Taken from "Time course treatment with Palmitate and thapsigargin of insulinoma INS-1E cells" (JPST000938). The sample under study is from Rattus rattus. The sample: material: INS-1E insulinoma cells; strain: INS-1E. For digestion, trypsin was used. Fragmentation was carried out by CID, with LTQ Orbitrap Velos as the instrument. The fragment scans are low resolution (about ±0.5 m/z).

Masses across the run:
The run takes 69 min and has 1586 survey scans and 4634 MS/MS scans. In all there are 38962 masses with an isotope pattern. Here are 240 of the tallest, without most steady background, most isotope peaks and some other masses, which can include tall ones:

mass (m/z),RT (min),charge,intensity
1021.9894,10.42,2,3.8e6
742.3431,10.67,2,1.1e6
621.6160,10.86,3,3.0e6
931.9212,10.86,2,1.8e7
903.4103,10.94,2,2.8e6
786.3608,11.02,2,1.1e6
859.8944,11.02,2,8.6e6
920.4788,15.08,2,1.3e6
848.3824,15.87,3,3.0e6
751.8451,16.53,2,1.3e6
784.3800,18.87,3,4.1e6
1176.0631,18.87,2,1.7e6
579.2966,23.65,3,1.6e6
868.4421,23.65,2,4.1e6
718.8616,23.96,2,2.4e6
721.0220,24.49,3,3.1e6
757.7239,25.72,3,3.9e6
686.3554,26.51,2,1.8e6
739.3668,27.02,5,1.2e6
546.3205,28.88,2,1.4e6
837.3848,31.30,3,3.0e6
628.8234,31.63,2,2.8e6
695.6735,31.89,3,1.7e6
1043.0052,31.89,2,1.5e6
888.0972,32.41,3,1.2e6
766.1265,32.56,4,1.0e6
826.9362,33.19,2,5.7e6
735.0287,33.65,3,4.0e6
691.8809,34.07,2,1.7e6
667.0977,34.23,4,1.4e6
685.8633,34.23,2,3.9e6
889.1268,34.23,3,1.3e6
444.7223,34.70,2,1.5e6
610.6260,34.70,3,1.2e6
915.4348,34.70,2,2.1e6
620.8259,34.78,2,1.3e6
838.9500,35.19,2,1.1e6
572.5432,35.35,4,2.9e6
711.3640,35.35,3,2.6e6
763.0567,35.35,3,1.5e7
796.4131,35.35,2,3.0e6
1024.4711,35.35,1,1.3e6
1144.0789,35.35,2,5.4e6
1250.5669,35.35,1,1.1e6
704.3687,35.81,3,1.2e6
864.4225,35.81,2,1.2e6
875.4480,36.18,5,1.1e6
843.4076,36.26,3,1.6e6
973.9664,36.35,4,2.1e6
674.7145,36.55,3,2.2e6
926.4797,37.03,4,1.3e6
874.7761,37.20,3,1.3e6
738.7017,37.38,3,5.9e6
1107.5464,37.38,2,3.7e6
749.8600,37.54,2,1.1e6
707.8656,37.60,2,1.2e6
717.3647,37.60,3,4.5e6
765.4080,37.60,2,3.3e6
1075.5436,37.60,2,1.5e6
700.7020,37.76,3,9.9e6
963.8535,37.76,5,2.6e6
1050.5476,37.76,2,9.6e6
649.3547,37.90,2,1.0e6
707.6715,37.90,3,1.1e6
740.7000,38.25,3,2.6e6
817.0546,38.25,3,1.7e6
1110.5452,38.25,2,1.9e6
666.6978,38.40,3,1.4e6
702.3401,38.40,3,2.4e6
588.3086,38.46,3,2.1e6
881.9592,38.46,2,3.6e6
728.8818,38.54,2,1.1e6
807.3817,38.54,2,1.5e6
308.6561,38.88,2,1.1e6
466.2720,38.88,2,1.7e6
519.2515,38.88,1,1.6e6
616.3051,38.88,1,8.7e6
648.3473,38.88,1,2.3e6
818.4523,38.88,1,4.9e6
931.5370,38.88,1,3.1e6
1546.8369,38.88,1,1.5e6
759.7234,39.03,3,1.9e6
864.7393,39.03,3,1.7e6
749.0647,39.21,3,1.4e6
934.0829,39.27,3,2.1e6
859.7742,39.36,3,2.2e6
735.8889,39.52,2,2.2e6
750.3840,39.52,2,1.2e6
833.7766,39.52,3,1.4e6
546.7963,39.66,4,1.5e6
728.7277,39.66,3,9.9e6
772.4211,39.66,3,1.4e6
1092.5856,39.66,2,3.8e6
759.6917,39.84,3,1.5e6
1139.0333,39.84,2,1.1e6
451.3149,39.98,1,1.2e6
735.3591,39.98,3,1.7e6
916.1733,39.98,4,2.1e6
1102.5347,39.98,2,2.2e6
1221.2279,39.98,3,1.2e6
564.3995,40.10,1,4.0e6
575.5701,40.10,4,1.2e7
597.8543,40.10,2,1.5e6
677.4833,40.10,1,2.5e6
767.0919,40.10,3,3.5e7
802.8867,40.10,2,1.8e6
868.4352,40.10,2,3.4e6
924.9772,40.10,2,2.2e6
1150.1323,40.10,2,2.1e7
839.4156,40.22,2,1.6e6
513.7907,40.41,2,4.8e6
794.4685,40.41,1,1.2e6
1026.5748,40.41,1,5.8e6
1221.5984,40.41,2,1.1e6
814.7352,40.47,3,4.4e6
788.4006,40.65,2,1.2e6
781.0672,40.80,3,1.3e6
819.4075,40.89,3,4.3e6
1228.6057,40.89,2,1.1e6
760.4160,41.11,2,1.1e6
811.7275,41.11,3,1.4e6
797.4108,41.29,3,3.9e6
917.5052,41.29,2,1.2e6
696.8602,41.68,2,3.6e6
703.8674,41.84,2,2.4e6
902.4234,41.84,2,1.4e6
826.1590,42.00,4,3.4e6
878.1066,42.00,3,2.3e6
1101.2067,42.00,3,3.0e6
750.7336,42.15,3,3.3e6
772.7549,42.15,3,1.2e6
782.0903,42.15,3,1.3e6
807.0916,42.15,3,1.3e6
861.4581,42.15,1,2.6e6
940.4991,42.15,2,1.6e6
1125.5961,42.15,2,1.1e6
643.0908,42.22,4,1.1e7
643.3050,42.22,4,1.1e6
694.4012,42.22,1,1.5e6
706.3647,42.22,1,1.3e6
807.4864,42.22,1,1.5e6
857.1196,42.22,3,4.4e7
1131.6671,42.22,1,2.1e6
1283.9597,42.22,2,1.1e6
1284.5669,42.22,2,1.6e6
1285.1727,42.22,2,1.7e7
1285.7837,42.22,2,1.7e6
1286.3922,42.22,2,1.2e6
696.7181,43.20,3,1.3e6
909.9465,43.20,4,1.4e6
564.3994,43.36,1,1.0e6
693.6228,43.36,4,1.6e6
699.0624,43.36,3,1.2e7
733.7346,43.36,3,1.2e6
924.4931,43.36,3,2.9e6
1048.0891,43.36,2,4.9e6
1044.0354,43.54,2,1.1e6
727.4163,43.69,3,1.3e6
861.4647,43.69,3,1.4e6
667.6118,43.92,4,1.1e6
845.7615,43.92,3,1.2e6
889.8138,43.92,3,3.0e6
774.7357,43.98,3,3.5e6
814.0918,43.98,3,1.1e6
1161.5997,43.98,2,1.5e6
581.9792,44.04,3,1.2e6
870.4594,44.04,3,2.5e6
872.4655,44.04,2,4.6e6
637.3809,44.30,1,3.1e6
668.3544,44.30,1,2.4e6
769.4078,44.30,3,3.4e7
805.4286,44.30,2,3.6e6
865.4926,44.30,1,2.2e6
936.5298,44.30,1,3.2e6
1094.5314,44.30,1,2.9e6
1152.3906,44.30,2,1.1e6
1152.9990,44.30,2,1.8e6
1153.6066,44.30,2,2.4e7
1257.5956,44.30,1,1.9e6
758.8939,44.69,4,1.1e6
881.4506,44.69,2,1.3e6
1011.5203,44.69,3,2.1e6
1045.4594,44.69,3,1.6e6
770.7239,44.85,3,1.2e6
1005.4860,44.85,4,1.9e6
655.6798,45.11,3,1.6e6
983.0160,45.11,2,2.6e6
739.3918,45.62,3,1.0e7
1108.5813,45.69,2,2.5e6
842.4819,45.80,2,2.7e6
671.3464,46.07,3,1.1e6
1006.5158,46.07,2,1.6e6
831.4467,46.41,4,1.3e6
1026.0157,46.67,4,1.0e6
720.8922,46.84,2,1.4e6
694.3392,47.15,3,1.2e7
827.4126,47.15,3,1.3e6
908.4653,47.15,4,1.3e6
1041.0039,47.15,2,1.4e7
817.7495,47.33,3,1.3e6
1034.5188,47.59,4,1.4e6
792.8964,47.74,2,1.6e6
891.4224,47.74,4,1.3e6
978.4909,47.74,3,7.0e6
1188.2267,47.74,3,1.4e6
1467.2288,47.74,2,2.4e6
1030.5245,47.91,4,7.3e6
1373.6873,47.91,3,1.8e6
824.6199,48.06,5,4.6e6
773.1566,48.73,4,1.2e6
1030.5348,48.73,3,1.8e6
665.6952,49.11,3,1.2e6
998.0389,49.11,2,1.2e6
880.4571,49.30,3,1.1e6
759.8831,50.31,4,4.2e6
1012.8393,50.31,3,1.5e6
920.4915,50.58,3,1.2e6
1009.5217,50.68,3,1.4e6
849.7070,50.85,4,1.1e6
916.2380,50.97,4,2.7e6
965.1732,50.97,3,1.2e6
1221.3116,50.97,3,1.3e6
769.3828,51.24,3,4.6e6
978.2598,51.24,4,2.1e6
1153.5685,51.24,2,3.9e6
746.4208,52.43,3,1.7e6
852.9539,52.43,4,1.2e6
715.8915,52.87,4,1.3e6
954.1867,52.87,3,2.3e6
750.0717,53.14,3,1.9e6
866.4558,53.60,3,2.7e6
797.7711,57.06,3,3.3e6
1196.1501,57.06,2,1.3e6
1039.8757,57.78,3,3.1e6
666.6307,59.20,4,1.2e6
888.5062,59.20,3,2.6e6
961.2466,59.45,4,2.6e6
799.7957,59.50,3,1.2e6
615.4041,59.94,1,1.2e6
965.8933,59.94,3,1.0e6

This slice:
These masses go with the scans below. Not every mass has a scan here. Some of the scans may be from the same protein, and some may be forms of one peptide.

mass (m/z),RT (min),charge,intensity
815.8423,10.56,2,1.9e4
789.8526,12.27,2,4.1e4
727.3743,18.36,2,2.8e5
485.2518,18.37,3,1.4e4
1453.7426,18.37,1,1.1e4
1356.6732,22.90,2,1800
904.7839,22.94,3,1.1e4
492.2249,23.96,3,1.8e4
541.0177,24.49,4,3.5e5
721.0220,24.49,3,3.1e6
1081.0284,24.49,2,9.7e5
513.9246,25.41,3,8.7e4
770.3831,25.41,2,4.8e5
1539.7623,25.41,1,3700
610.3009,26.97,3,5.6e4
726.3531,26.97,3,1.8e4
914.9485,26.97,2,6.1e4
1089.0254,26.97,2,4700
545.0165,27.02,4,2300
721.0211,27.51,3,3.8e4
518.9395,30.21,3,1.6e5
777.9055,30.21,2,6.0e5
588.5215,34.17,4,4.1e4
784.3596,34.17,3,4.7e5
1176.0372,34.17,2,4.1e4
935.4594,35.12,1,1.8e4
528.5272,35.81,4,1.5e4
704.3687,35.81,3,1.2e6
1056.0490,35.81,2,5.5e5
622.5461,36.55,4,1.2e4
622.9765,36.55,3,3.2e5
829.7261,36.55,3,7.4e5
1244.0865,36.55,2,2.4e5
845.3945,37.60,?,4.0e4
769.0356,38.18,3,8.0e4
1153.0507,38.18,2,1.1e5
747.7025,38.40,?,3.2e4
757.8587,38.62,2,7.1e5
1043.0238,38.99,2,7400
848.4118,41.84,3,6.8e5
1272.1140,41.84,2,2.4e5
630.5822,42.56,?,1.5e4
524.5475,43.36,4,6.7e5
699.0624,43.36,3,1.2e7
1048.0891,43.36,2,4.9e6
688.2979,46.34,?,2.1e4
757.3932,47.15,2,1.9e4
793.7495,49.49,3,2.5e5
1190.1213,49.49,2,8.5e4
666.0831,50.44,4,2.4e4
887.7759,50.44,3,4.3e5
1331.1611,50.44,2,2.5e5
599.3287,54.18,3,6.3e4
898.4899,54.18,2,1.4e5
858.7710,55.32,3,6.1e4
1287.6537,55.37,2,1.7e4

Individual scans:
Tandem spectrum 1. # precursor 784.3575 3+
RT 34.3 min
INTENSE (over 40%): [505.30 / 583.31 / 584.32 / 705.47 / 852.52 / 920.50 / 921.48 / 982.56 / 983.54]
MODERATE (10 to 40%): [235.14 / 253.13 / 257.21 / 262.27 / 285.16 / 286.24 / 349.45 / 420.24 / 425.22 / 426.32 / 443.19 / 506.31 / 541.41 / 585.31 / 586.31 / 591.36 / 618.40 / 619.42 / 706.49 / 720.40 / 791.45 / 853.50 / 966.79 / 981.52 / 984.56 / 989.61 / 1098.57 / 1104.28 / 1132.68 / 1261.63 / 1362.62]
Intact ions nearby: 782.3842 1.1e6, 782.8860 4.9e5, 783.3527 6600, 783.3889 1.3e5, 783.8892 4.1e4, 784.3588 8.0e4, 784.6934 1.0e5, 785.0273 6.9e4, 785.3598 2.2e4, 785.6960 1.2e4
Putative IDs:
  [iTRAQ8plex]-DGNEAEPDDDHFSIGVSSR (99%)
From: RISC-loading complex subunit TARBP2 (Tarbp2, Q3SWU0, Rattus norvegicus)
Assignments:
253.13 → y5^2
262.27 → y2
420.24 → b1
505.30 → y5
506.31 → y5 iso1
591.36 → b3
618.40 → y6
619.42 → y6 iso1
705.47 → y7
706.49 → y7 iso1
720.40 → b4
791.45 → b5
852.52 → y8
853.50 → y8 iso1
920.50 → b6
921.48 → b6 iso1
966.79 → y18^2
989.61 → y9
1132.68 → b8
1362.62 → b10

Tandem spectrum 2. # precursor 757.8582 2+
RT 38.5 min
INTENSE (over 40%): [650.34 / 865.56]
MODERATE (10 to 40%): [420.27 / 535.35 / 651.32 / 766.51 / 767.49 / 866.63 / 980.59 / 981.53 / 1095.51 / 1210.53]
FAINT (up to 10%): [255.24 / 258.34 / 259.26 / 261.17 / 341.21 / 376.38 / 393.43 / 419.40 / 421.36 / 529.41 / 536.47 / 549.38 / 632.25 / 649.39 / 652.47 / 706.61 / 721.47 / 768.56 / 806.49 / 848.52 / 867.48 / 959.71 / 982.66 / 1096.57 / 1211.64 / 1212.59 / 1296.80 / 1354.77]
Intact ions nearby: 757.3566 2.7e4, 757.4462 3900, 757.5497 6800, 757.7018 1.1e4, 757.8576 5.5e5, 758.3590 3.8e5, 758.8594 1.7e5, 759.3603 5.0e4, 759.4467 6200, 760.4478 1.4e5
Putative IDs: no confident match

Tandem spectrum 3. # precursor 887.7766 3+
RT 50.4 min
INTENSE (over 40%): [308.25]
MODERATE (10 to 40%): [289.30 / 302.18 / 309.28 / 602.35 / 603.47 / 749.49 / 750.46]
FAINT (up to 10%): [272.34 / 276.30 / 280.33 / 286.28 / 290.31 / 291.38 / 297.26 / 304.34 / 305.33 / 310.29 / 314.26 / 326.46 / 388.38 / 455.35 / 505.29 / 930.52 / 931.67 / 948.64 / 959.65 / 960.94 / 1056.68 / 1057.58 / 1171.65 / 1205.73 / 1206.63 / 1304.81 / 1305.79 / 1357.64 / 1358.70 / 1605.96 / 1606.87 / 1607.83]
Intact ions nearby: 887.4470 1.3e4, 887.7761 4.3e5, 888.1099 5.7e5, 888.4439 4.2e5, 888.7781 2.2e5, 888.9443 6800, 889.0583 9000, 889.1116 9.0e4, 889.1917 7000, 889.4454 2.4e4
Putative IDs:
  [iTRAQ8plex]-TVYFDFQVGEDPPLFPSENR (99%)
From: Transmembrane emp24 domain-containing protein 7 (Tmed7, D3ZTX0, Rattus norvegicus)
Assignments:
272.34 → y2-NH3
289.30 → y2
505.29 → y4
602.35 → y5
749.49 → y6
750.46 → y6 iso1
930.52 → b5
959.65 → y8
1056.68 → y9
1057.58 → y9 iso1
1171.65 → y10
1205.73 → b7
1206.63 → b7 iso1
1304.81 → b8
1357.64 → y12
1358.70 → y12 iso1
1605.96 → b11
1606.87 → b11 iso1

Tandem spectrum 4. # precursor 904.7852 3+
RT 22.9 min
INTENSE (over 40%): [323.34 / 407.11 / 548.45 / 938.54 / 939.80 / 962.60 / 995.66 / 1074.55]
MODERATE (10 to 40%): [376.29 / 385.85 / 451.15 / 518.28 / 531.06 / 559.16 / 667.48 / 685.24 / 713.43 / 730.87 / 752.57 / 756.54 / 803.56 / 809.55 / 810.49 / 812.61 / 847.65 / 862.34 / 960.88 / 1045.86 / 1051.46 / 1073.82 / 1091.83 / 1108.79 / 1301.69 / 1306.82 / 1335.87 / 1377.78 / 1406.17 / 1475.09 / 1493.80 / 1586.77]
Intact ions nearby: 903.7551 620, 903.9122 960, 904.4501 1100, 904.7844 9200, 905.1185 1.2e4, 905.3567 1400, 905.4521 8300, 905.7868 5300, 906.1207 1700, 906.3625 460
Putative IDs:
  [iTRAQ8plex]-ASSDSGEGPSGVASQEDPTTPK[iTRAQ8plex] (99%)
From: Death domain-associated protein 6 (Daxx, Q8VIB2, Rattus norvegicus)
Assignments:
376.29 → b1
451.15 → y1
548.45 → y2
752.57 → b5
809.55 → b6
810.49 → b6 iso1
847.65 → y5
938.54 → b7
962.60 → y6
995.66 → b8
1091.83 → y7
1306.82 → y9
1335.87 → b12
1377.78 → y10
1493.80 → b14

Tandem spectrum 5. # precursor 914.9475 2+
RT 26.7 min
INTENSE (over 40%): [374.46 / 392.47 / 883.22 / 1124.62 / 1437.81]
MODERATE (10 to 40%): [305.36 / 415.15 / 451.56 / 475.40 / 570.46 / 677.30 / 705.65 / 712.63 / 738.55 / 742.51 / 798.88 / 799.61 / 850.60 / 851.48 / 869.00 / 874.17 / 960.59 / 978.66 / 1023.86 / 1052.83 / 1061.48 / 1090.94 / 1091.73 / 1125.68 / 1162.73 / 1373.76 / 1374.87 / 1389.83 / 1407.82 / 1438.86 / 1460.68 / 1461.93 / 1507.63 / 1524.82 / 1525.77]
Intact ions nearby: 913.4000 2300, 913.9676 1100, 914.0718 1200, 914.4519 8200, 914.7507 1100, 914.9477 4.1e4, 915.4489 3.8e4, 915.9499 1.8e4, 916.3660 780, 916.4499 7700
Putative IDs:
  [iTRAQ8plex]-SPTDTTALAEDM[Oxidation]TR (90%)
From: SH3 domain-binding protein 1 (Sh3bp1, D3ZFJ3, Rattus norvegicus)
Assignments:
392.47 → b1
705.65 → b4
738.55 → y6
851.48 → y7
960.59 → b7-H2O
978.66 → b7
1091.73 → b8
1124.62 → y10
1125.68 → y10 iso1
1162.73 → b9
1437.81 → y13
1438.86 → y13 iso1

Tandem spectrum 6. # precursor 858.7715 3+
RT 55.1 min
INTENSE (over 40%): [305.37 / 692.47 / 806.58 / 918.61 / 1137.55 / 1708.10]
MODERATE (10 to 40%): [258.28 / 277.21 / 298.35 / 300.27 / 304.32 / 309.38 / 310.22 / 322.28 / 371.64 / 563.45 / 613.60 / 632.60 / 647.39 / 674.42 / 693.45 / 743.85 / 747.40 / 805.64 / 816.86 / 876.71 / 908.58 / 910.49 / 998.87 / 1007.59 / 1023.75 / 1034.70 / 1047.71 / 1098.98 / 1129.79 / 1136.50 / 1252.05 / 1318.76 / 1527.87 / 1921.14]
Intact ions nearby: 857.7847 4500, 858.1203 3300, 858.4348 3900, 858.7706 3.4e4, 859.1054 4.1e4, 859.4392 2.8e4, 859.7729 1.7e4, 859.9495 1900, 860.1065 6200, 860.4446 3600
Putative IDs:
  [iTRAQ8plex]-IESLEFLDEM[Oxidation]ELLEQLM[Oxidation]R (99%)
From: Leucine carboxyl methyltransferase 1 (Lcmt1, Q6P4Z6, Rattus norvegicus)
Assignments:
304.32 → y2-H2O
322.28 → y2
563.45 → y4
674.42 → y5-H2O
692.47 → y5
693.45 → y5 iso1
805.64 → y6
876.71 → b5 or b12-H2O^2
918.61 → y7
1023.75 → b6
1047.71 → y8
1527.87 → b10

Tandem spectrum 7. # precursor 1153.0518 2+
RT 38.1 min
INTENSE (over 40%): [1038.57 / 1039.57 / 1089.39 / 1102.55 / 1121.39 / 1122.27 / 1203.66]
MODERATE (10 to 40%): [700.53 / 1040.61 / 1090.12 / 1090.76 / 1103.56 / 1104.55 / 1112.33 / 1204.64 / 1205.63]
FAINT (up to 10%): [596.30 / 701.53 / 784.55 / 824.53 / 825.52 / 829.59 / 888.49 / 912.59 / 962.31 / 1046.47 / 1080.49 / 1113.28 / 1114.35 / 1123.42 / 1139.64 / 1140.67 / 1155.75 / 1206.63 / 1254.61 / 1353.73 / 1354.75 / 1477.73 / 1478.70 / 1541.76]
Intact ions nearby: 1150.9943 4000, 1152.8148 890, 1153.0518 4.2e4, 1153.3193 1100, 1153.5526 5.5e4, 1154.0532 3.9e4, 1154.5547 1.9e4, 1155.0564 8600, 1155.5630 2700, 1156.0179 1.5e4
Putative IDs:
  [Acetyl]-M[Oxidation]EGQRVEVDGGIM[Oxidation]EGGGQILR (90%)
From: RNA 3'-terminal phosphate cyclase (Rtca, A0A8I6AF49, Rattus norvegicus)
Assignments:
700.53 → y7
701.53 → y7 iso1
829.59 → y8
888.49 → b7
1089.39 → y10
1102.55 → b9
1103.56 → b9 iso1
1203.66 → y12
1204.64 → y12 iso1

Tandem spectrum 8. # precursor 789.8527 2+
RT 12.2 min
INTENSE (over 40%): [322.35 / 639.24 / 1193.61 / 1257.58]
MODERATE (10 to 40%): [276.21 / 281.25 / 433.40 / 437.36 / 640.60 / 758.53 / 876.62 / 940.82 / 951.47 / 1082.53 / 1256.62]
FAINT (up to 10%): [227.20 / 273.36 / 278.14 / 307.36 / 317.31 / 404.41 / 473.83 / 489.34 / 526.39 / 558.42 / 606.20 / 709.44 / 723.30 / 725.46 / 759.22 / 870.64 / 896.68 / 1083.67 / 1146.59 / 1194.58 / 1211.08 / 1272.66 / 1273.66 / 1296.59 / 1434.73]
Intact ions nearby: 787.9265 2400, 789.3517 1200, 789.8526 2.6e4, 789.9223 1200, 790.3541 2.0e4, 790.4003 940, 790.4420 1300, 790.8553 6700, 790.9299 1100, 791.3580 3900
Putative IDs:
  [iTRAQ8plex]-QTGSM[Oxidation]DSDDFR (90%)
From: Actinin alpha 4 (Actn4, A0ABK0LPR4, Rattus norvegicus)
Assignments:
322.35 → y2
433.40 → b1
437.36 → y3
639.24 → y5
1146.59 → y10
1257.58 → b9

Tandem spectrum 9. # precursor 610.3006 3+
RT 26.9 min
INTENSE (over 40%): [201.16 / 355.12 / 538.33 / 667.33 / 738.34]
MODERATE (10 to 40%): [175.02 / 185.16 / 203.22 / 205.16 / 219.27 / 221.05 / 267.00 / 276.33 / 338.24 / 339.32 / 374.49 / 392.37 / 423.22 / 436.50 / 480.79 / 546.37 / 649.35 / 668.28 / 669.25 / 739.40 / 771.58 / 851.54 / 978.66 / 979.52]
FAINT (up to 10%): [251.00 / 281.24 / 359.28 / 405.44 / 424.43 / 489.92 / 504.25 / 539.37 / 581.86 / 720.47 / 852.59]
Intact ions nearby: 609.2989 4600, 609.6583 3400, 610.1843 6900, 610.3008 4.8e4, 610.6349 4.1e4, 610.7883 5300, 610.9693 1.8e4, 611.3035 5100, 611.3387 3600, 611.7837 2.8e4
The same neutral mass as scan 5, in a different charge state and at about the same time. Shared peaks include scan 5's b1, b7, y6 and y7.
Putative IDs:
  [iTRAQ8plex]-SPTDTTALAEDM[Oxidation]TR (99%)
From: SH3 domain-binding protein 1 (Sh3bp1, D3ZFJ3, Rattus norvegicus)
Assignments:
175.02 → y1
276.33 → y2
392.37 → b1
405.44 → y3-H2O
423.22 → y3
480.79 → b7-H2O^2
489.92 → b7^2
538.33 → y4
539.37 → y4 iso1
546.37 → b8^2
581.86 → b9^2
649.35 → y5-H2O
667.33 → y5
668.28 → y5 iso1
720.47 → y6-H2O
738.34 → y6
739.40 → y6 iso1
851.54 → y7
852.59 → y7 iso1
978.66 → b7

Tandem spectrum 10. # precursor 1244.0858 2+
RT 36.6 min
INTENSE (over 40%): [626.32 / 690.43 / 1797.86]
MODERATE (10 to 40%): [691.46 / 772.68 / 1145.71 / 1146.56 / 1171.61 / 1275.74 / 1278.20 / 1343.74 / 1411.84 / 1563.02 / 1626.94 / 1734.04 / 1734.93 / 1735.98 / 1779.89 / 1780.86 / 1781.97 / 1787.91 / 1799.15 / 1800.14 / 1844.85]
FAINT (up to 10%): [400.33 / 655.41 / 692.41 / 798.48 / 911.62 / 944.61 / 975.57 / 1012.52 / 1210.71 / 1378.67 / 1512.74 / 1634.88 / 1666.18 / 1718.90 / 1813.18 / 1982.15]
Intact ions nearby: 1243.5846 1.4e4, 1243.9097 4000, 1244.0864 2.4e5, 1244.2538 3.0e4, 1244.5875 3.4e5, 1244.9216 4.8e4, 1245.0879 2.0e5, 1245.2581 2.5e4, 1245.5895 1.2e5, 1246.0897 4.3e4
Putative IDs:
  [iTRAQ8plex]-TTEAM[Oxidation]GTGSGEGLLGDGPVDM[Oxidation]R (90%)
From: GATA zinc finger domain containing 2A (Gatad2a, A0ABK0LDI1, Rattus norvegicus)
Assignments:
690.43 → y6
691.46 → y6 iso1
911.62 → b6
975.57 → y9
1012.52 → b7
1145.71 → y11
1512.74 → b13
1779.89 → b16-H2O
1797.86 → b16

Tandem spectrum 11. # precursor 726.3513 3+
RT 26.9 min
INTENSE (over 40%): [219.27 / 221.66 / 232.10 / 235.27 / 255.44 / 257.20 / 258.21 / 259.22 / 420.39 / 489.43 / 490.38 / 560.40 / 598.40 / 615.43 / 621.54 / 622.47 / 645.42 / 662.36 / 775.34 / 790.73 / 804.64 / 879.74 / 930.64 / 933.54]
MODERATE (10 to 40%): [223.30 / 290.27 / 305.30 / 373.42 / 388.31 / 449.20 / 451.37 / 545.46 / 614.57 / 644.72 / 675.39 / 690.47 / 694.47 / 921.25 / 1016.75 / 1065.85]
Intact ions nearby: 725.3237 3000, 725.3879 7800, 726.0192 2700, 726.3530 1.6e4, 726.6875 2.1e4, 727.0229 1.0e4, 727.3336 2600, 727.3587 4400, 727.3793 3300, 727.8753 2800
Putative IDs:
  [iTRAQ8plex]-LAADEEENADSNM[Dioxidation]K[iTRAQ8plex] (90%)
From: Transferrin receptor protein 1 (Tfrc, Q99376, Rattus norvegicus)
Assignments:
451.37 → y1
489.43 → b2
560.40 → b3
614.57 → y2
675.39 → b4
804.64 → b5
930.64 → y5
933.54 → b6

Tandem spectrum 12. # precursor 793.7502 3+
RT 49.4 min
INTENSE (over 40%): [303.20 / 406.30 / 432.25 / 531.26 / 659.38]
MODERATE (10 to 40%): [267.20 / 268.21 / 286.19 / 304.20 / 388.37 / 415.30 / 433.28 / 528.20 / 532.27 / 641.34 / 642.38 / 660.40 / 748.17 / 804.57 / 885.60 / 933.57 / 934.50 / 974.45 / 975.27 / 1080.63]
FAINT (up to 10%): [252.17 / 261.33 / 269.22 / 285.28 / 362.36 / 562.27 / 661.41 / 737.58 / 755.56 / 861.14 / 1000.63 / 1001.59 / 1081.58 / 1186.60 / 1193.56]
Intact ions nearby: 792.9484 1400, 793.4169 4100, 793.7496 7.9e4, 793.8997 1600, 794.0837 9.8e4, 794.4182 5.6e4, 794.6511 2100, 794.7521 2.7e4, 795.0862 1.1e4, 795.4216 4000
Putative IDs:
  [iTRAQ8plex]-TPETAEFLGEDLLQVEQR (99%)
From: SH3 domain-binding protein 1 (Sh3bp1, D3ZFJ3, Rattus norvegicus)
Assignments:
252.17 → b2^2
285.28 → y2-H2O
286.19 → y2-NH3
303.20 → y2
406.30 → b1
415.30 → y3-NH3
432.25 → y3
433.28 → y3 iso1
531.26 → y4
532.27 → y4 iso1
641.34 → y5-H2O or y11-H2O^2
642.38 → y5-NH3
659.38 → y5
660.40 → y5 iso1
748.17 → b11^2
755.56 → y6-NH3
804.57 → b5 or b12^2
861.14 → b13^2
885.60 → y7
933.57 → b6
934.50 → b6 iso1
974.45 → b15^2
1000.63 → y8
1080.63 → b7
1081.58 → b7 iso1
1186.60 → y10
1193.56 → b8

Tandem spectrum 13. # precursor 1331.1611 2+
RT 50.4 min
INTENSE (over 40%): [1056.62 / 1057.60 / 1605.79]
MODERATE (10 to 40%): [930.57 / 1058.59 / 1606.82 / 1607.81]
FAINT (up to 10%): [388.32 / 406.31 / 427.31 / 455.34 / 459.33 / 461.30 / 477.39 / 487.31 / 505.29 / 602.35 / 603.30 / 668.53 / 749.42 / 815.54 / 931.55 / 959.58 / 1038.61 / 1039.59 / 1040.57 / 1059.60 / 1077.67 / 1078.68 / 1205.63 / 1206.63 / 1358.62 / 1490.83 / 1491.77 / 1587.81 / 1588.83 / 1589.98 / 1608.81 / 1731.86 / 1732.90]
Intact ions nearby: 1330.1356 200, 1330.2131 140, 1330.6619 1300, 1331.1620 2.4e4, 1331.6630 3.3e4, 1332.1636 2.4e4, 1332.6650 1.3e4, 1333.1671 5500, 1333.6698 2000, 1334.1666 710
The same neutral mass as scan 3, in a different charge state and at about the same time. The peaks in common include that scan's b5, b7, b11, y5, y6, y8 and y9.
Putative IDs:
  [iTRAQ8plex]-TVYFDFQVGEDPPLFPSENR (99%)
From: Transmembrane emp24 domain-containing protein 7 (Tmed7, D3ZTX0, Rattus norvegicus)
Assignments:
406.31 → b1
477.39 → a2
602.35 → y5
603.30 → y5 iso1
668.53 → b3
749.42 → y6
815.54 → b4
930.57 → b5
931.55 → b5 iso1
959.58 → y8
1038.61 → y9-H2O
1039.59 → y9-NH3
1040.57 → y9-NH3 iso1
1056.62 → y9
1057.60 → y9 iso1
1077.67 → b6
1078.68 → b6 iso1
1205.63 → b7
1206.63 → b7 iso1
1490.83 → b10
1491.77 → b10 iso1
1587.81 → b11-H2O
1588.83 → b11-NH3
1589.98 → b11-NH3 iso1
1605.79 → b11
1606.82 → b11 iso1
1731.86 → y15
1732.90 → y15 iso1

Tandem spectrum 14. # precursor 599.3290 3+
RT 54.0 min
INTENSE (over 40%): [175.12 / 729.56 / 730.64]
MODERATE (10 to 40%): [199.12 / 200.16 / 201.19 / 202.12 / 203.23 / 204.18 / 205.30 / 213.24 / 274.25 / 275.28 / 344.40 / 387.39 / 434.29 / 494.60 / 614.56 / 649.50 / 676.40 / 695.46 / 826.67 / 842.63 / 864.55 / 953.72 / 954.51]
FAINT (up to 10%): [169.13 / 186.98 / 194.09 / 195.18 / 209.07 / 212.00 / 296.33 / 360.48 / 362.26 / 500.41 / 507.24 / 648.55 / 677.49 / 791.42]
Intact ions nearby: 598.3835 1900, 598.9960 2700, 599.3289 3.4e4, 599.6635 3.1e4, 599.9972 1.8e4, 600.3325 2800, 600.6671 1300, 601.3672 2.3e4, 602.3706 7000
Putative IDs:
  [iTRAQ8plex]-ELEDYIDNLLVR (99%)
From: Rab11 family-interacting protein 1 (Rab11fip1, Q3B7T9, Rattus norvegicus)
Assignments:
175.12 → y1
194.09 → y3^2
274.25 → y2
387.39 → y3
434.29 → b1
500.41 → y4
614.56 → y5
648.55 → a3
676.40 → b3
677.49 → b3 iso1
729.56 → y6
730.64 → y6 iso1
791.42 → b4
842.63 → y7
954.51 → b5

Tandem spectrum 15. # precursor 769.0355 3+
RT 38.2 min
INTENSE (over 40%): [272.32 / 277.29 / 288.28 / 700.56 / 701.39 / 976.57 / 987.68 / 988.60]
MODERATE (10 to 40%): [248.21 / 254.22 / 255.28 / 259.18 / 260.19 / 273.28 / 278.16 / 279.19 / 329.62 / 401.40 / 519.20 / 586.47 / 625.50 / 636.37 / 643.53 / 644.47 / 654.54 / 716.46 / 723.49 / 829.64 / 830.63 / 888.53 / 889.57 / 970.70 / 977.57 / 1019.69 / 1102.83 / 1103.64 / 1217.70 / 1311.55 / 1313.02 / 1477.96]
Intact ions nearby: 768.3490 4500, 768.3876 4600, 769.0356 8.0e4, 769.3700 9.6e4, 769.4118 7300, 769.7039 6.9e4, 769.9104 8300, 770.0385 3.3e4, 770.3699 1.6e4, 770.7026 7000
The same neutral mass as scan 7, at another charge and at about the same time. Shared peaks include that scan's b7, y7 and y8.
Putative IDs:
  [Acetyl]-M[Oxidation]EGQRVEVDGGIM[Oxidation]EGGGQILR (99%)
From: RNA 3'-terminal phosphate cyclase (Rtca, A0A8I6AF49, Rattus norvegicus)
Assignments:
288.28 → y2
401.40 → y3
586.47 → y5
625.50 → y6-H2O
643.53 → y6
700.56 → y7
701.39 → y7 iso1
829.64 → y8
888.53 → b7
889.57 → b7 iso1
976.57 → y9
977.57 → y9 iso1
987.68 → b8

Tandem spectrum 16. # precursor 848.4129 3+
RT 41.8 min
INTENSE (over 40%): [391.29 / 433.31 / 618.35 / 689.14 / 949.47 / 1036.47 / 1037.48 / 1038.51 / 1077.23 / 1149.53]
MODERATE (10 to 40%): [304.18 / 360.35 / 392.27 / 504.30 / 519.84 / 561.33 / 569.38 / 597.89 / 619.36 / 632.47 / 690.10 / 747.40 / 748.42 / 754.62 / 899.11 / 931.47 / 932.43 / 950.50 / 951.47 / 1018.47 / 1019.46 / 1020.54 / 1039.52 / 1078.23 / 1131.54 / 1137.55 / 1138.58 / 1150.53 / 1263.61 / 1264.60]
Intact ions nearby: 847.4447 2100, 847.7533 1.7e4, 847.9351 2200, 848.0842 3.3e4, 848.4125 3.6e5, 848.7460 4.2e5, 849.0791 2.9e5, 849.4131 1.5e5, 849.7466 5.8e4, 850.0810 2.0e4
Putative IDs:
  [iTRAQ8plex]-QQQM[Oxidation]SDVGSILSDSENLSER (99%)
From: Marker of proliferation Ki-67 (Mki67, D4A0Y6, Rattus norvegicus)
Assignments:
304.18 → y2
391.29 → y3
392.27 → y3 iso1
433.31 → b1
504.30 → y4
519.84 → b6^2
561.33 → b2
569.38 → b7^2
597.89 → b8^2
618.35 → y5
619.36 → y5 iso1
689.14 → b10-H2O^2
747.40 → y6
748.42 → y6 iso1
754.62 → b11^2
899.11 → b14^2
931.47 → y8-H2O
949.47 → y8
950.50 → y8 iso1
1018.47 → y9-H2O
1036.47 → y9
1037.48 → y9 iso1
1077.23 → b17^2
1131.54 → y10-H2O
1137.55 → b7
1138.58 → b7 iso1
1149.53 → y10
1150.53 → y10 iso1
1263.61 → b9-H2O

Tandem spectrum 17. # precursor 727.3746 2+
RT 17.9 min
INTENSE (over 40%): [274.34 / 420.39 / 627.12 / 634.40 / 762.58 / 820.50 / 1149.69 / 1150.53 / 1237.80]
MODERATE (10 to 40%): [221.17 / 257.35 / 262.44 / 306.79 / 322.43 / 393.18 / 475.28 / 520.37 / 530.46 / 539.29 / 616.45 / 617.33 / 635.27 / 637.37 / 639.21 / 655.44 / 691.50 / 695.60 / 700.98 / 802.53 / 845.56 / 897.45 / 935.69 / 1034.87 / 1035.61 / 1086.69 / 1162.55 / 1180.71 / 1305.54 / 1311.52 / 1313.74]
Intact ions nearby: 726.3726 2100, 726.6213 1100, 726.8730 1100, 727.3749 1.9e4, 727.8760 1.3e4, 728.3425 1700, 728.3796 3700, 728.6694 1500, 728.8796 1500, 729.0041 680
Putative IDs:
  [iTRAQ8plex]-DVDGSVSSEVR (99%)
From: Lipolysis-stimulated lipoprotein receptor (Lsr, Q9WU74, Rattus norvegicus)
Assignments:
257.35 → y2-NH3
274.34 → y2
420.39 → b1
616.45 → b3-H2O
634.40 → b3
635.27 → b3 iso1
691.50 → b4
802.53 → y8-H2O
820.50 → y8
935.69 → y9
1180.71 → b9

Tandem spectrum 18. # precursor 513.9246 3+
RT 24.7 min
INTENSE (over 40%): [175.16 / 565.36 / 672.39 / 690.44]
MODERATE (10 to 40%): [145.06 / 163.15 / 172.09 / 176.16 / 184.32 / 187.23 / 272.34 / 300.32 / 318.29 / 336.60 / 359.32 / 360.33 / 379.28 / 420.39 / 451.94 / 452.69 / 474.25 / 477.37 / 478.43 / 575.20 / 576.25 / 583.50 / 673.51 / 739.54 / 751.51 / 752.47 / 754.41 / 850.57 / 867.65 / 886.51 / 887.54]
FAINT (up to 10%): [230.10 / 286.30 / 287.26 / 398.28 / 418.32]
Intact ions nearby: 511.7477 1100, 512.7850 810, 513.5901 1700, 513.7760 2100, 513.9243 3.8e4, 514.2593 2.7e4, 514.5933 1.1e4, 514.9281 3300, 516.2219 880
Putative IDs:
  [iTRAQ8plex]-M[Oxidation]IADVDTDSPR (99%)
From: Apoptosis regulator BAX (rCG_54570, A6JB36, Rattus norvegicus)
Assignments:
175.16 → y1
272.34 → y2
359.32 → y3
452.69 → y8^2
474.25 → y4
565.36 → b2
575.20 → y5
576.25 → y5 iso1
690.44 → y6
751.51 → b4
850.57 → b5

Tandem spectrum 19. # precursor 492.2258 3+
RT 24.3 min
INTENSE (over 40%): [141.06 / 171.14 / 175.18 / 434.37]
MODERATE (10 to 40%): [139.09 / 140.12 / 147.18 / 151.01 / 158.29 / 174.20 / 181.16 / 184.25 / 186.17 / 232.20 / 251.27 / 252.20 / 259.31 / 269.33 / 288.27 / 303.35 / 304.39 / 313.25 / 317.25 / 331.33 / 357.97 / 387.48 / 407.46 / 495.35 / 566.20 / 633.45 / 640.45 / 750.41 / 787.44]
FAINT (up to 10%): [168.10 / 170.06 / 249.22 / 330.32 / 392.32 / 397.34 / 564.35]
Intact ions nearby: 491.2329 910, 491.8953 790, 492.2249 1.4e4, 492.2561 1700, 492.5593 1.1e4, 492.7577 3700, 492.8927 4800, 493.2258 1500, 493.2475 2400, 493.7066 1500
Putative IDs: unidentified

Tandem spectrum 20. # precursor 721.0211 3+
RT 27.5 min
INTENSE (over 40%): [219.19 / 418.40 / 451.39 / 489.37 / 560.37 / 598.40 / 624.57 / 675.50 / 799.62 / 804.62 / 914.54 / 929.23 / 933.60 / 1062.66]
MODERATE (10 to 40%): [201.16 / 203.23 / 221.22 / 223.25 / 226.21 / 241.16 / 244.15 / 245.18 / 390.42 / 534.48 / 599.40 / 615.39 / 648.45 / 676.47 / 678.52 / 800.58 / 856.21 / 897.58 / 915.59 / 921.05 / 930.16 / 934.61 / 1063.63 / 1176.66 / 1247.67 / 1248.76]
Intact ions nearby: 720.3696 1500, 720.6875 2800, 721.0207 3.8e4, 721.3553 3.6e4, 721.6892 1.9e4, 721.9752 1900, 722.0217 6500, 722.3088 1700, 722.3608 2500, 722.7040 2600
Against scan 11, this peptide measures about 15.99 Da lighter. The peaks in common include scan 11's b2, b3, b4, b5, b6 and y1. Shifted by that mass: that scan's y2 to 598.40, y5 to 914.54.
Putative IDs:
  [iTRAQ8plex]-LAADEEENADSNM[Oxidation]K[iTRAQ8plex] (99%)
From: Transferrin receptor protein 1 (Tfrc, Q99376, Rattus norvegicus)
Assignments:
226.21 → y1^2
390.42 → a1
418.40 → b1
451.39 → y1
489.37 → b2
560.37 → b3
598.40 → y2
599.40 → y2 iso1
624.57 → b9^2
675.50 → b4
676.47 → b4 iso1
799.62 → y4
800.58 → y4 iso1
804.62 → b5
856.21 → b13^2
897.58 → y5-NH3
914.54 → y5
933.60 → b6
934.61 → b6 iso1
1062.66 → b7
1063.63 → b7 iso1
1176.66 → b8
1247.67 → b9
1248.76 → b9 iso1

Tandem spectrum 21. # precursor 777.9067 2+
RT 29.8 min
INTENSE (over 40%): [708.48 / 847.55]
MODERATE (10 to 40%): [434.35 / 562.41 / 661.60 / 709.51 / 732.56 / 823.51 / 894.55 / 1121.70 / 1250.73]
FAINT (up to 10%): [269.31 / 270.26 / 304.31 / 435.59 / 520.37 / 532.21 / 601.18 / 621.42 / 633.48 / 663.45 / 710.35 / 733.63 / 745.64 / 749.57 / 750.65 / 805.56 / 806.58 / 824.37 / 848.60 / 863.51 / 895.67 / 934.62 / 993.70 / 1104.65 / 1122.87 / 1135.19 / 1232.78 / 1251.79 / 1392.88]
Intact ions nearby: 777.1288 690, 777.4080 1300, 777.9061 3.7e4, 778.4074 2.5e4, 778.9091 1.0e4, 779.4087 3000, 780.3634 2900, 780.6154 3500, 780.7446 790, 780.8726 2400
Putative IDs:
  [iTRAQ8plex]-EQVAN[Deamidated]SAFVER (99%)
From: Heat shock protein HSP 90-beta (Hsp90ab1, P34058, Rattus norvegicus)
Assignments:
304.31 → y2
434.35 → b1
562.41 → b2
621.42 → y5
633.48 → a3
661.60 → b3
708.48 → y6
709.51 → y6 iso1
732.56 → b4
733.63 → b4 iso1
805.56 → y7-H2O
806.58 → y7-NH3
823.51 → y7
824.37 → y7 iso1
847.55 → b5
848.60 → b5 iso1
894.55 → y8
895.67 → y8 iso1
934.62 → b6
993.70 → y9
1104.65 → y10-NH3
1121.70 → y10
1122.87 → y10 iso1
1251.79 → b9

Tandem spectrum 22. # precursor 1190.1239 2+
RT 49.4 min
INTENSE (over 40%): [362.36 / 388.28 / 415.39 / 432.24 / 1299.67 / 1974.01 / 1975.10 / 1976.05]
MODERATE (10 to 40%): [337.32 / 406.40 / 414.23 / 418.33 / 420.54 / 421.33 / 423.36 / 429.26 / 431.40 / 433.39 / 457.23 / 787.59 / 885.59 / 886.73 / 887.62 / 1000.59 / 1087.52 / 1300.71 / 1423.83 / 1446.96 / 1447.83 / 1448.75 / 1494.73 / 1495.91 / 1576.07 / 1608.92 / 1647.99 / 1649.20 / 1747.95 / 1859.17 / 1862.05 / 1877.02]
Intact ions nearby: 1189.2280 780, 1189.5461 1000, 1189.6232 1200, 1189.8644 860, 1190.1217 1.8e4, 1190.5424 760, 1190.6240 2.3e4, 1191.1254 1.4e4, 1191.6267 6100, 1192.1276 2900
The same neutral mass as scan 12, at another charge and at about the same time. Shared peaks include scan 12's b1, y3, y7 and y8.
Putative IDs:
  [iTRAQ8plex]-TPETAEFLGEDLLQVEQR (99%)
From: SH3 domain-binding protein 1 (Sh3bp1, D3ZFJ3, Rattus norvegicus)
Assignments:
406.40 → b1
414.23 → y3-H2O
432.24 → y3
433.39 → y3 iso1
885.59 → y7
1000.59 → y8
1299.67 → y11
1300.71 → y11 iso1
1446.96 → y12
1447.83 → y12 iso1
1494.73 → b11
1495.91 → b11 iso1
1576.07 → y13
1747.95 → y15
1877.02 → y16
1974.01 → y17
1975.10 → y17 iso1

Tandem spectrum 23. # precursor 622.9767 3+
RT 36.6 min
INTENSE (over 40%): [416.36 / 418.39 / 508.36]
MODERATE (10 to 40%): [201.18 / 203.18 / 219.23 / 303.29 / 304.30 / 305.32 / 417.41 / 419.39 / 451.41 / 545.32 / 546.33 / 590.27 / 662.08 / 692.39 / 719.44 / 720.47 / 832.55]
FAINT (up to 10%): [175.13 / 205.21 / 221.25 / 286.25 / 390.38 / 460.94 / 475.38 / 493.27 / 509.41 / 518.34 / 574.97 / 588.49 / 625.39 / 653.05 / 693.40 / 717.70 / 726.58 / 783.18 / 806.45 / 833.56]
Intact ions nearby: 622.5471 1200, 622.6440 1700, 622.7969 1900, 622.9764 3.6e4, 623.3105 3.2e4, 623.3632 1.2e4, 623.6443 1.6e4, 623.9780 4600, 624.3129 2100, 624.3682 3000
Putative IDs:
  [iTRAQ8plex]-IGDELDNNM[Oxidation]ELQR (99%)
From: Apoptosis regulator BAX (rCG_54570, A6JB36, Rattus norvegicus)
Assignments:
175.13 → y1
286.25 → y2-NH3
303.29 → y2
390.38 → a1
416.36 → y3
417.41 → y3 iso1
418.39 → b1
419.39 → b1 iso1
460.94 → y7^2
475.38 → b2
518.34 → y8^2
545.32 → y4
546.33 → y4 iso1
574.97 → y9^2
588.49 → b8^2
590.27 → b3
653.05 → b9-H2O^2
662.08 → b9^2
692.39 → y5
693.40 → y5 iso1
719.44 → b4
720.47 → b4 iso1
726.58 → b10^2
783.18 → b11^2
806.45 → y6
832.55 → b5
833.56 → b5 iso1

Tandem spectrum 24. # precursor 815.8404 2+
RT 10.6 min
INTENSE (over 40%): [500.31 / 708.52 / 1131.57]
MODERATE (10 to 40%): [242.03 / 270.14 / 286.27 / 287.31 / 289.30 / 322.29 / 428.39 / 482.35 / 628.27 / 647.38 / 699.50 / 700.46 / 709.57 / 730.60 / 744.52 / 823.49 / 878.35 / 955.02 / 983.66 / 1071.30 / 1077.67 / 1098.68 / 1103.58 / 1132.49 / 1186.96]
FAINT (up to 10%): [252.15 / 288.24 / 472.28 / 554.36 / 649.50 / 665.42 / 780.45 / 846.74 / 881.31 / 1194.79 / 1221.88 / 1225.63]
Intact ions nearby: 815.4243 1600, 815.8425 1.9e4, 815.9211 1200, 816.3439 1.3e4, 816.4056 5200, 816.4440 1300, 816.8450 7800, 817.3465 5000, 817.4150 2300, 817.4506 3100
Putative IDs:
  [Acetyl]-ASSSASDC[Carbamidomethyl]DAHPVER (90%)
From: Myotubularin (Mtm1, Q6AXQ4, Rattus norvegicus)
Assignments:
270.14 → b3-H2O
286.27 → y2-H2O
287.31 → y2-NH3
428.39 → b5-H2O
482.35 → y4-H2O
500.31 → y4
708.52 → y6
709.57 → y6 iso1
780.45 → a8
823.49 → y7
983.66 → y8
1098.68 → y9
1103.58 → a11
1131.57 → b11
1132.49 → b11 iso1

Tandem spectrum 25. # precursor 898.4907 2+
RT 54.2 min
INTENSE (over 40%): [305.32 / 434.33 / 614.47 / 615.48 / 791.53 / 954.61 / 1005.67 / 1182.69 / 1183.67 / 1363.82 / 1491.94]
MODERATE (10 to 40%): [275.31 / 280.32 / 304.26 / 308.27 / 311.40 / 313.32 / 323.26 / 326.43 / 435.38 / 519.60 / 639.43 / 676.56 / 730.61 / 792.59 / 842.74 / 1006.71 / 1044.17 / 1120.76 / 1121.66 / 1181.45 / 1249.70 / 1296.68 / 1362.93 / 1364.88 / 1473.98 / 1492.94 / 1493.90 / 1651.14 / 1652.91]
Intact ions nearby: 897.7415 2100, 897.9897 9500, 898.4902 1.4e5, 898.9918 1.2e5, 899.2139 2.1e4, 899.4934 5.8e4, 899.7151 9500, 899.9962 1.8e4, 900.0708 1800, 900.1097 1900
The same neutral mass as scan 14, in a different charge state and at about the same time. The peaks in common include that scan's b1, b3, b4, b5, y5 and y7.
Putative IDs:
  [iTRAQ8plex]-ELEDYIDNLLVR (99%)
From: Rab11 family-interacting protein 1 (Rab11fip1, Q3B7T9, Rattus norvegicus)
Assignments:
434.33 → b1
435.38 → b1 iso1
614.47 → y5
615.48 → y5 iso1
676.56 → b3
791.53 → b4
792.59 → b4 iso1
842.74 → y7
954.61 → b5
1005.67 → y8
1006.71 → y8 iso1
1120.76 → y9
1121.66 → y9 iso1
1182.69 → b7
1249.70 → y10
1296.68 → b8
1362.93 → y11

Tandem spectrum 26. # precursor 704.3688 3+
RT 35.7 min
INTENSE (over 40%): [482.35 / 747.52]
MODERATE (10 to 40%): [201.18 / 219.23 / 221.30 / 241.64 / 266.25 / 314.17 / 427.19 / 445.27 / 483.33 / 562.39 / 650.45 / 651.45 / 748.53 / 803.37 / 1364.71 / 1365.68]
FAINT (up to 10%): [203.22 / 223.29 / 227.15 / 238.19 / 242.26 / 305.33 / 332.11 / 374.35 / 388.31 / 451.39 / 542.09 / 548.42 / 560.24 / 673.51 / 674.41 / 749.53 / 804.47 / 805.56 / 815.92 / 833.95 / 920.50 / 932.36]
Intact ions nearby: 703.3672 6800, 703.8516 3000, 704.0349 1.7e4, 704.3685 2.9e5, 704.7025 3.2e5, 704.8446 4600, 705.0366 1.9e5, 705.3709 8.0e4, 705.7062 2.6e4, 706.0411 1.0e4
Putative IDs:
  [Acetyl]-SDSLDNEEK[iTRAQ8plex]PPAPPLR (99%)
From: Serine/threonine-protein kinase PAK 3 (Pak3, Q62829, Rattus norvegicus)
Assignments:
223.29 → b4^2
227.15 → b2-H2O
241.64 → y4^2
314.17 → b3-H2O
332.11 → b3
374.35 → y7^2
427.19 → b4-H2O
445.27 → b4
482.35 → y4
483.33 → y4 iso1
560.24 → b5
650.45 → y6
651.45 → y6 iso1
674.41 → b6
747.52 → y7
748.53 → y7 iso1
803.37 → b7
833.95 → y12^2
932.36 → b8
1364.71 → b9
1365.68 → b9 iso1

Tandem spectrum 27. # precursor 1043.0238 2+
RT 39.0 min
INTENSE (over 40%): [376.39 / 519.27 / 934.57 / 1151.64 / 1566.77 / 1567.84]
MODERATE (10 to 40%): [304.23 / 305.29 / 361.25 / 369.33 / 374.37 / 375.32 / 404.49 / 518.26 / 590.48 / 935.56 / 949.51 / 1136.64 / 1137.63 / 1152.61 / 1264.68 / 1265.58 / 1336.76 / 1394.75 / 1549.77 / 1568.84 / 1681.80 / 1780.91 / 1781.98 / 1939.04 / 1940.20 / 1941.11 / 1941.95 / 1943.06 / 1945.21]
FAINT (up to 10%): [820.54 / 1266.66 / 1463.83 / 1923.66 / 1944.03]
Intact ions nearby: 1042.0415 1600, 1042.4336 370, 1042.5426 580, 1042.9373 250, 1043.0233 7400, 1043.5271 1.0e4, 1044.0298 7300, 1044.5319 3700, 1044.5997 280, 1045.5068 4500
Putative IDs:
  [iTRAQ8plex]-VDATEESDLAQQYGVR (99%)
From: Protein disulfide-isomerase (P4hb, P04785, Rattus norvegicus)
Assignments:
376.39 → a1
404.49 → b1
519.27 → b2
590.48 → b3
820.54 → b5
934.57 → y8
935.56 → y8 iso1
949.51 → b6
1136.64 → y10
1151.64 → b8
1152.61 → b8 iso1
1264.68 → b9
1394.75 → y12
1463.83 → b11
1549.77 → y14-NH3
1566.77 → y14
1567.84 → y14 iso1
1681.80 → y15

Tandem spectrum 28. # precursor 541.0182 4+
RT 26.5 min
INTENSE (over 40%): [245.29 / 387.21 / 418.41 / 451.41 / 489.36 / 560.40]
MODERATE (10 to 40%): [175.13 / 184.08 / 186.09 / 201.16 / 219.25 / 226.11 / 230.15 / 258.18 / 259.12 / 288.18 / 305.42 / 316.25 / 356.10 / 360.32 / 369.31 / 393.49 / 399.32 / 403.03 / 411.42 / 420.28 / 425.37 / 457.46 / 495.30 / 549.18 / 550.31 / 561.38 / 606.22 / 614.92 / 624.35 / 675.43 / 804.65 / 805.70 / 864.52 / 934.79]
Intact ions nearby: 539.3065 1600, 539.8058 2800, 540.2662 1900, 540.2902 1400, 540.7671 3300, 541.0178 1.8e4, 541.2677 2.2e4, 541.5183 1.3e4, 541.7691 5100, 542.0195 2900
The same neutral mass as scan 20, at another charge. Shared peaks include scan 20's b1, b2, b3, b4, b9^2 and y1.
Putative IDs:
  [iTRAQ8plex]-LAADEEENADSNM[Oxidation]K[iTRAQ8plex] (99%)
From: Transferrin receptor protein 1 (Tfrc, Q99376, Rattus norvegicus)
Assignments:
418.41 → b1
451.41 → y1
489.36 → b2
560.40 → b3
614.92 → y8^2
624.35 → b9^2
675.43 → b4

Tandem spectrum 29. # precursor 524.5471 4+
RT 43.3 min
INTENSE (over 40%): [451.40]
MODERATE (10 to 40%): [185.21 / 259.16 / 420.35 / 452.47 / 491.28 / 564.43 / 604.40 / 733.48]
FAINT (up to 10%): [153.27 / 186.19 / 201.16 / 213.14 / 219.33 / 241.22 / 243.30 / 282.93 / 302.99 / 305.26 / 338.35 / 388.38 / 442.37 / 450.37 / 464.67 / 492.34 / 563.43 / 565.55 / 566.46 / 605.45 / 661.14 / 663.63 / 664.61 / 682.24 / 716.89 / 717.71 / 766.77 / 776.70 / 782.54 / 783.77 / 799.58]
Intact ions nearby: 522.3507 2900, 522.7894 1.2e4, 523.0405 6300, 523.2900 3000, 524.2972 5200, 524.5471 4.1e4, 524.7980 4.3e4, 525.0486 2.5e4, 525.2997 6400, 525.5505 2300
Putative IDs:
  [iTRAQ8plex]-DALEEEDNVLVLK[iTRAQ8plex] (99%)
From: Protein disulfide-isomerase (P4hb, P04785, Rattus norvegicus)
Assignments:
420.35 → b1
451.40 → y1
452.47 → y1 iso1
491.28 → b2
492.34 → b2 iso1
564.43 → y2
565.55 → y2 iso1
604.40 → b3
605.45 → b3 iso1
663.63 → y3
664.61 → y3 iso1
716.89 → b10^2
733.48 → b4
776.70 → y4

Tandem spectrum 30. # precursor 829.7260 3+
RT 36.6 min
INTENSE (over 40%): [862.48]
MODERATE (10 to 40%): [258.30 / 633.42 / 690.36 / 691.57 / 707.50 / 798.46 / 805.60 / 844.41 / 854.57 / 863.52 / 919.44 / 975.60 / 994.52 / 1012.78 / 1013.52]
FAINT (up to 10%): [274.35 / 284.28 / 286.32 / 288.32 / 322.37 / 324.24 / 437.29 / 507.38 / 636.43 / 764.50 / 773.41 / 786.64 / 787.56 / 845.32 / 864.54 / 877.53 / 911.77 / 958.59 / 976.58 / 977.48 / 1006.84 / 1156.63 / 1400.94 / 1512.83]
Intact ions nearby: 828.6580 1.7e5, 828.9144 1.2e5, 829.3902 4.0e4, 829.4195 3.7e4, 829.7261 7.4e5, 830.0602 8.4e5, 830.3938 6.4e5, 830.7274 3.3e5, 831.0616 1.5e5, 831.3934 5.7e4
The same neutral mass as scan 10, in a different charge state and at about the same time. Recurring here: scan 10's b7, b13, y6 and y9.
Putative IDs:
  [iTRAQ8plex]-TTEAM[Oxidation]GTGSGEGLLGDGPVDM[Oxidation]R (99%)
From: GATA zinc finger domain containing 2A (Gatad2a, A0ABK0LDI1, Rattus norvegicus)
Assignments:
322.37 → y2
437.29 → y3
507.38 → b2
633.42 → y5
636.43 → b3
690.36 → y6
707.50 → b4
805.60 → y7
844.41 → y8-H2O
845.32 → y8-H2O iso1
854.57 → b5
862.48 → y8
863.52 → y8 iso1
958.59 → y9-NH3
975.60 → y9
994.52 → b7-H2O
1012.78 → b7
1156.63 → b9
1512.83 → b13

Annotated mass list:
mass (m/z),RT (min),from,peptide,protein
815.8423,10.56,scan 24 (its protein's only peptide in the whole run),[Acetyl]-ASSSASDC[Carbamidomethyl]DAHPVER,Mtm1 (rests on one peptide)
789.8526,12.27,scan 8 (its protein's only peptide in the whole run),[iTRAQ8plex]-QTGSM[Oxidation]DSDDFR,Actn4 (rests on one peptide)
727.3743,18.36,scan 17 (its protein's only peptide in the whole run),[iTRAQ8plex]-DVDGSVSSEVR,Lsr (rests on one peptide)
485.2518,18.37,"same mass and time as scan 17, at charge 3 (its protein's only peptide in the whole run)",[iTRAQ8plex]-DVDGSVSSEVR,Lsr (rests on one peptide)
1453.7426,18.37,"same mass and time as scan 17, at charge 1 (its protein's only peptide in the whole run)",[iTRAQ8plex]-DVDGSVSSEVR,Lsr (rests on one peptide)
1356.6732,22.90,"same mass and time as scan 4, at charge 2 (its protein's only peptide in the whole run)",[iTRAQ8plex]-ASSDSGEGPSGVASQEDPTTPK[iTRAQ8plex],Daxx (rests on one peptide)
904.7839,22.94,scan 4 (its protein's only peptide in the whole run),[iTRAQ8plex]-ASSDSGEGPSGVASQEDPTTPK[iTRAQ8plex],Daxx (rests on one peptide)
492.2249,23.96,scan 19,not assigned,-
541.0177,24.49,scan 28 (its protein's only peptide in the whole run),[iTRAQ8plex]-LAADEEENADSNM[Oxidation]K[iTRAQ8plex],Tfrc (rests on one peptide)
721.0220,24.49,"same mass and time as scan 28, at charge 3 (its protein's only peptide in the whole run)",[iTRAQ8plex]-LAADEEENADSNM[Oxidation]K[iTRAQ8plex],Tfrc (rests on one peptide)
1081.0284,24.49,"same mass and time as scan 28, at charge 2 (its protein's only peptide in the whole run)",[iTRAQ8plex]-LAADEEENADSNM[Oxidation]K[iTRAQ8plex],Tfrc (rests on one peptide)
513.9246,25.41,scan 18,[iTRAQ8plex]-M[Oxidation]IADVDTDSPR,Apoptosis regulator BAX (A6JB36)
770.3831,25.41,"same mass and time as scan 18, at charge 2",[iTRAQ8plex]-M[Oxidation]IADVDTDSPR,Apoptosis regulator BAX (A6JB36)
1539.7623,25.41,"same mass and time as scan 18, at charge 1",[iTRAQ8plex]-M[Oxidation]IADVDTDSPR,Apoptosis regulator BAX (A6JB36)
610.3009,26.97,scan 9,[iTRAQ8plex]-SPTDTTALAEDM[Oxidation]TR,Sh3bp1
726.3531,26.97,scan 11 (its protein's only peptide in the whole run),[iTRAQ8plex]-LAADEEENADSNM[Dioxidation]K[iTRAQ8plex],Tfrc (rests on one peptide)
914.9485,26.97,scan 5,[iTRAQ8plex]-SPTDTTALAEDM[Oxidation]TR,Sh3bp1
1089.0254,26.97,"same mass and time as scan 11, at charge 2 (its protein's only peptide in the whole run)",[iTRAQ8plex]-LAADEEENADSNM[Dioxidation]K[iTRAQ8plex],Tfrc (rests on one peptide)
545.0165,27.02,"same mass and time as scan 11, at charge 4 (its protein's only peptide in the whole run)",[iTRAQ8plex]-LAADEEENADSNM[Dioxidation]K[iTRAQ8plex],Tfrc (rests on one peptide)
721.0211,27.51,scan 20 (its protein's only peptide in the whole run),[iTRAQ8plex]-LAADEEENADSNM[Oxidation]K[iTRAQ8plex],Tfrc (rests on one peptide)
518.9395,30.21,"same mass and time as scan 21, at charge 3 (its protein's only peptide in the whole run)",[iTRAQ8plex]-EQVAN[Deamidated]SAFVER,Hsp90ab1 (rests on one peptide)
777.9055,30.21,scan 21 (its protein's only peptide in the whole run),[iTRAQ8plex]-EQVAN[Deamidated]SAFVER,Hsp90ab1 (rests on one peptide)
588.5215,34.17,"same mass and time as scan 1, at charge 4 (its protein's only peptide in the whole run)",[iTRAQ8plex]-DGNEAEPDDDHFSIGVSSR,Tarbp2 (rests on one peptide)
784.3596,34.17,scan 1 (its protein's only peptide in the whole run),[iTRAQ8plex]-DGNEAEPDDDHFSIGVSSR,Tarbp2 (rests on one peptide)
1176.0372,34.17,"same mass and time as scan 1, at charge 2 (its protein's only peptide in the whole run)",[iTRAQ8plex]-DGNEAEPDDDHFSIGVSSR,Tarbp2 (rests on one peptide)
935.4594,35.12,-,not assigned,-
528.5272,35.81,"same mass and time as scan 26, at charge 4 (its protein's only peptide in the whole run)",[Acetyl]-SDSLDNEEK[iTRAQ8plex]PPAPPLR,Pak3 (rests on one peptide)
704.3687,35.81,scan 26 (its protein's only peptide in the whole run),[Acetyl]-SDSLDNEEK[iTRAQ8plex]PPAPPLR,Pak3 (rests on one peptide)
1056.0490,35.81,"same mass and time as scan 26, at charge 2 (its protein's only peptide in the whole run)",[Acetyl]-SDSLDNEEK[iTRAQ8plex]PPAPPLR,Pak3 (rests on one peptide)
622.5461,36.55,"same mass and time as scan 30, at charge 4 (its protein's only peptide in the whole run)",[iTRAQ8plex]-TTEAM[Oxidation]GTGSGEGLLGDGPVDM[Oxidation]R,Gatad2a (rests on one peptide)
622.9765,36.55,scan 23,[iTRAQ8plex]-IGDELDNNM[Oxidation]ELQR,Apoptosis regulator BAX (A6JB36)
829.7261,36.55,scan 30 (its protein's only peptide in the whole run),[iTRAQ8plex]-TTEAM[Oxidation]GTGSGEGLLGDGPVDM[Oxidation]R,Gatad2a (rests on one peptide)
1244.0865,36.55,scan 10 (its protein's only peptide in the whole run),[iTRAQ8plex]-TTEAM[Oxidation]GTGSGEGLLGDGPVDM[Oxidation]R,Gatad2a (rests on one peptide)
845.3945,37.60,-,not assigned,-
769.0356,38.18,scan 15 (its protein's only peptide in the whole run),[Acetyl]-M[Oxidation]EGQRVEVDGGIM[Oxidation]EGGGQILR,Rtca (rests on one peptide)
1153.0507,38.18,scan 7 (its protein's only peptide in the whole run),[Acetyl]-M[Oxidation]EGQRVEVDGGIM[Oxidation]EGGGQILR,Rtca (rests on one peptide)
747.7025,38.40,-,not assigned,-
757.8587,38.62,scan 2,not assigned,-
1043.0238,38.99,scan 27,[iTRAQ8plex]-VDATEESDLAQQYGVR,P4hb
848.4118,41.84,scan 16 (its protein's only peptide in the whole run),[iTRAQ8plex]-QQQM[Oxidation]SDVGSILSDSENLSER,Mki67 (rests on one peptide)
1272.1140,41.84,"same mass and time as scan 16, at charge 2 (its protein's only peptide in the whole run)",[iTRAQ8plex]-QQQM[Oxidation]SDVGSILSDSENLSER,Mki67 (rests on one peptide)
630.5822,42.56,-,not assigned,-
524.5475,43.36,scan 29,[iTRAQ8plex]-DALEEEDNVLVLK[iTRAQ8plex],P4hb
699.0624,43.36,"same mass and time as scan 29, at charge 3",[iTRAQ8plex]-DALEEEDNVLVLK[iTRAQ8plex],P4hb
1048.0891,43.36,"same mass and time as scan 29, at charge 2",[iTRAQ8plex]-DALEEEDNVLVLK[iTRAQ8plex],P4hb
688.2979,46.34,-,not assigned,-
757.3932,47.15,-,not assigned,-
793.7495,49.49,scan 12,[iTRAQ8plex]-TPETAEFLGEDLLQVEQR,Sh3bp1
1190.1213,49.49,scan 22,[iTRAQ8plex]-TPETAEFLGEDLLQVEQR,Sh3bp1
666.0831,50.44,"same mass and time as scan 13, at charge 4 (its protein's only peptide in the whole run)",[iTRAQ8plex]-TVYFDFQVGEDPPLFPSENR,Tmed7 (rests on one peptide)
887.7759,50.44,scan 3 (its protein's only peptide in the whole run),[iTRAQ8plex]-TVYFDFQVGEDPPLFPSENR,Tmed7 (rests on one peptide)
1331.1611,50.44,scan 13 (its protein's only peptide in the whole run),[iTRAQ8plex]-TVYFDFQVGEDPPLFPSENR,Tmed7 (rests on one peptide)
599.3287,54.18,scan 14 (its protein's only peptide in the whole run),[iTRAQ8plex]-ELEDYIDNLLVR,Rab11fip1 (rests on one peptide)
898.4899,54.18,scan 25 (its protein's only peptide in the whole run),[iTRAQ8plex]-ELEDYIDNLLVR,Rab11fip1 (rests on one peptide)
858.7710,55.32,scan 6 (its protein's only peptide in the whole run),[iTRAQ8plex]-IESLEFLDEM[Oxidation]ELLEQLM[Oxidation]R,Lcmt1 (rests on one peptide)
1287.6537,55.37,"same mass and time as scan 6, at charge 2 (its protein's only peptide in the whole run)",[iTRAQ8plex]-IESLEFLDEM[Oxidation]ELLEQLM[Oxidation]R,Lcmt1 (rests on one peptide)

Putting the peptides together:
- Scans 5, 9, 12 and 22: 2 peptides of SH3 domain-binding protein 1 (Sh3bp1, D3ZFJ3, Rattus norvegicus). These scans cover residues 21-38 and 545-558 of its 689 residues.
- Scans 18 and 23: 2 peptides of Apoptosis regulator BAX (rCG_54570, A6JB36, Rattus norvegicus). These scans cover residues 66-89 of its 167 residues.
- Scans 27 and 29: 2 peptides of Protein disulfide-isomerase (P4hb, P04785, Rattus norvegicus). These scans cover residues 20-32 and 84-99 of its 509 residues.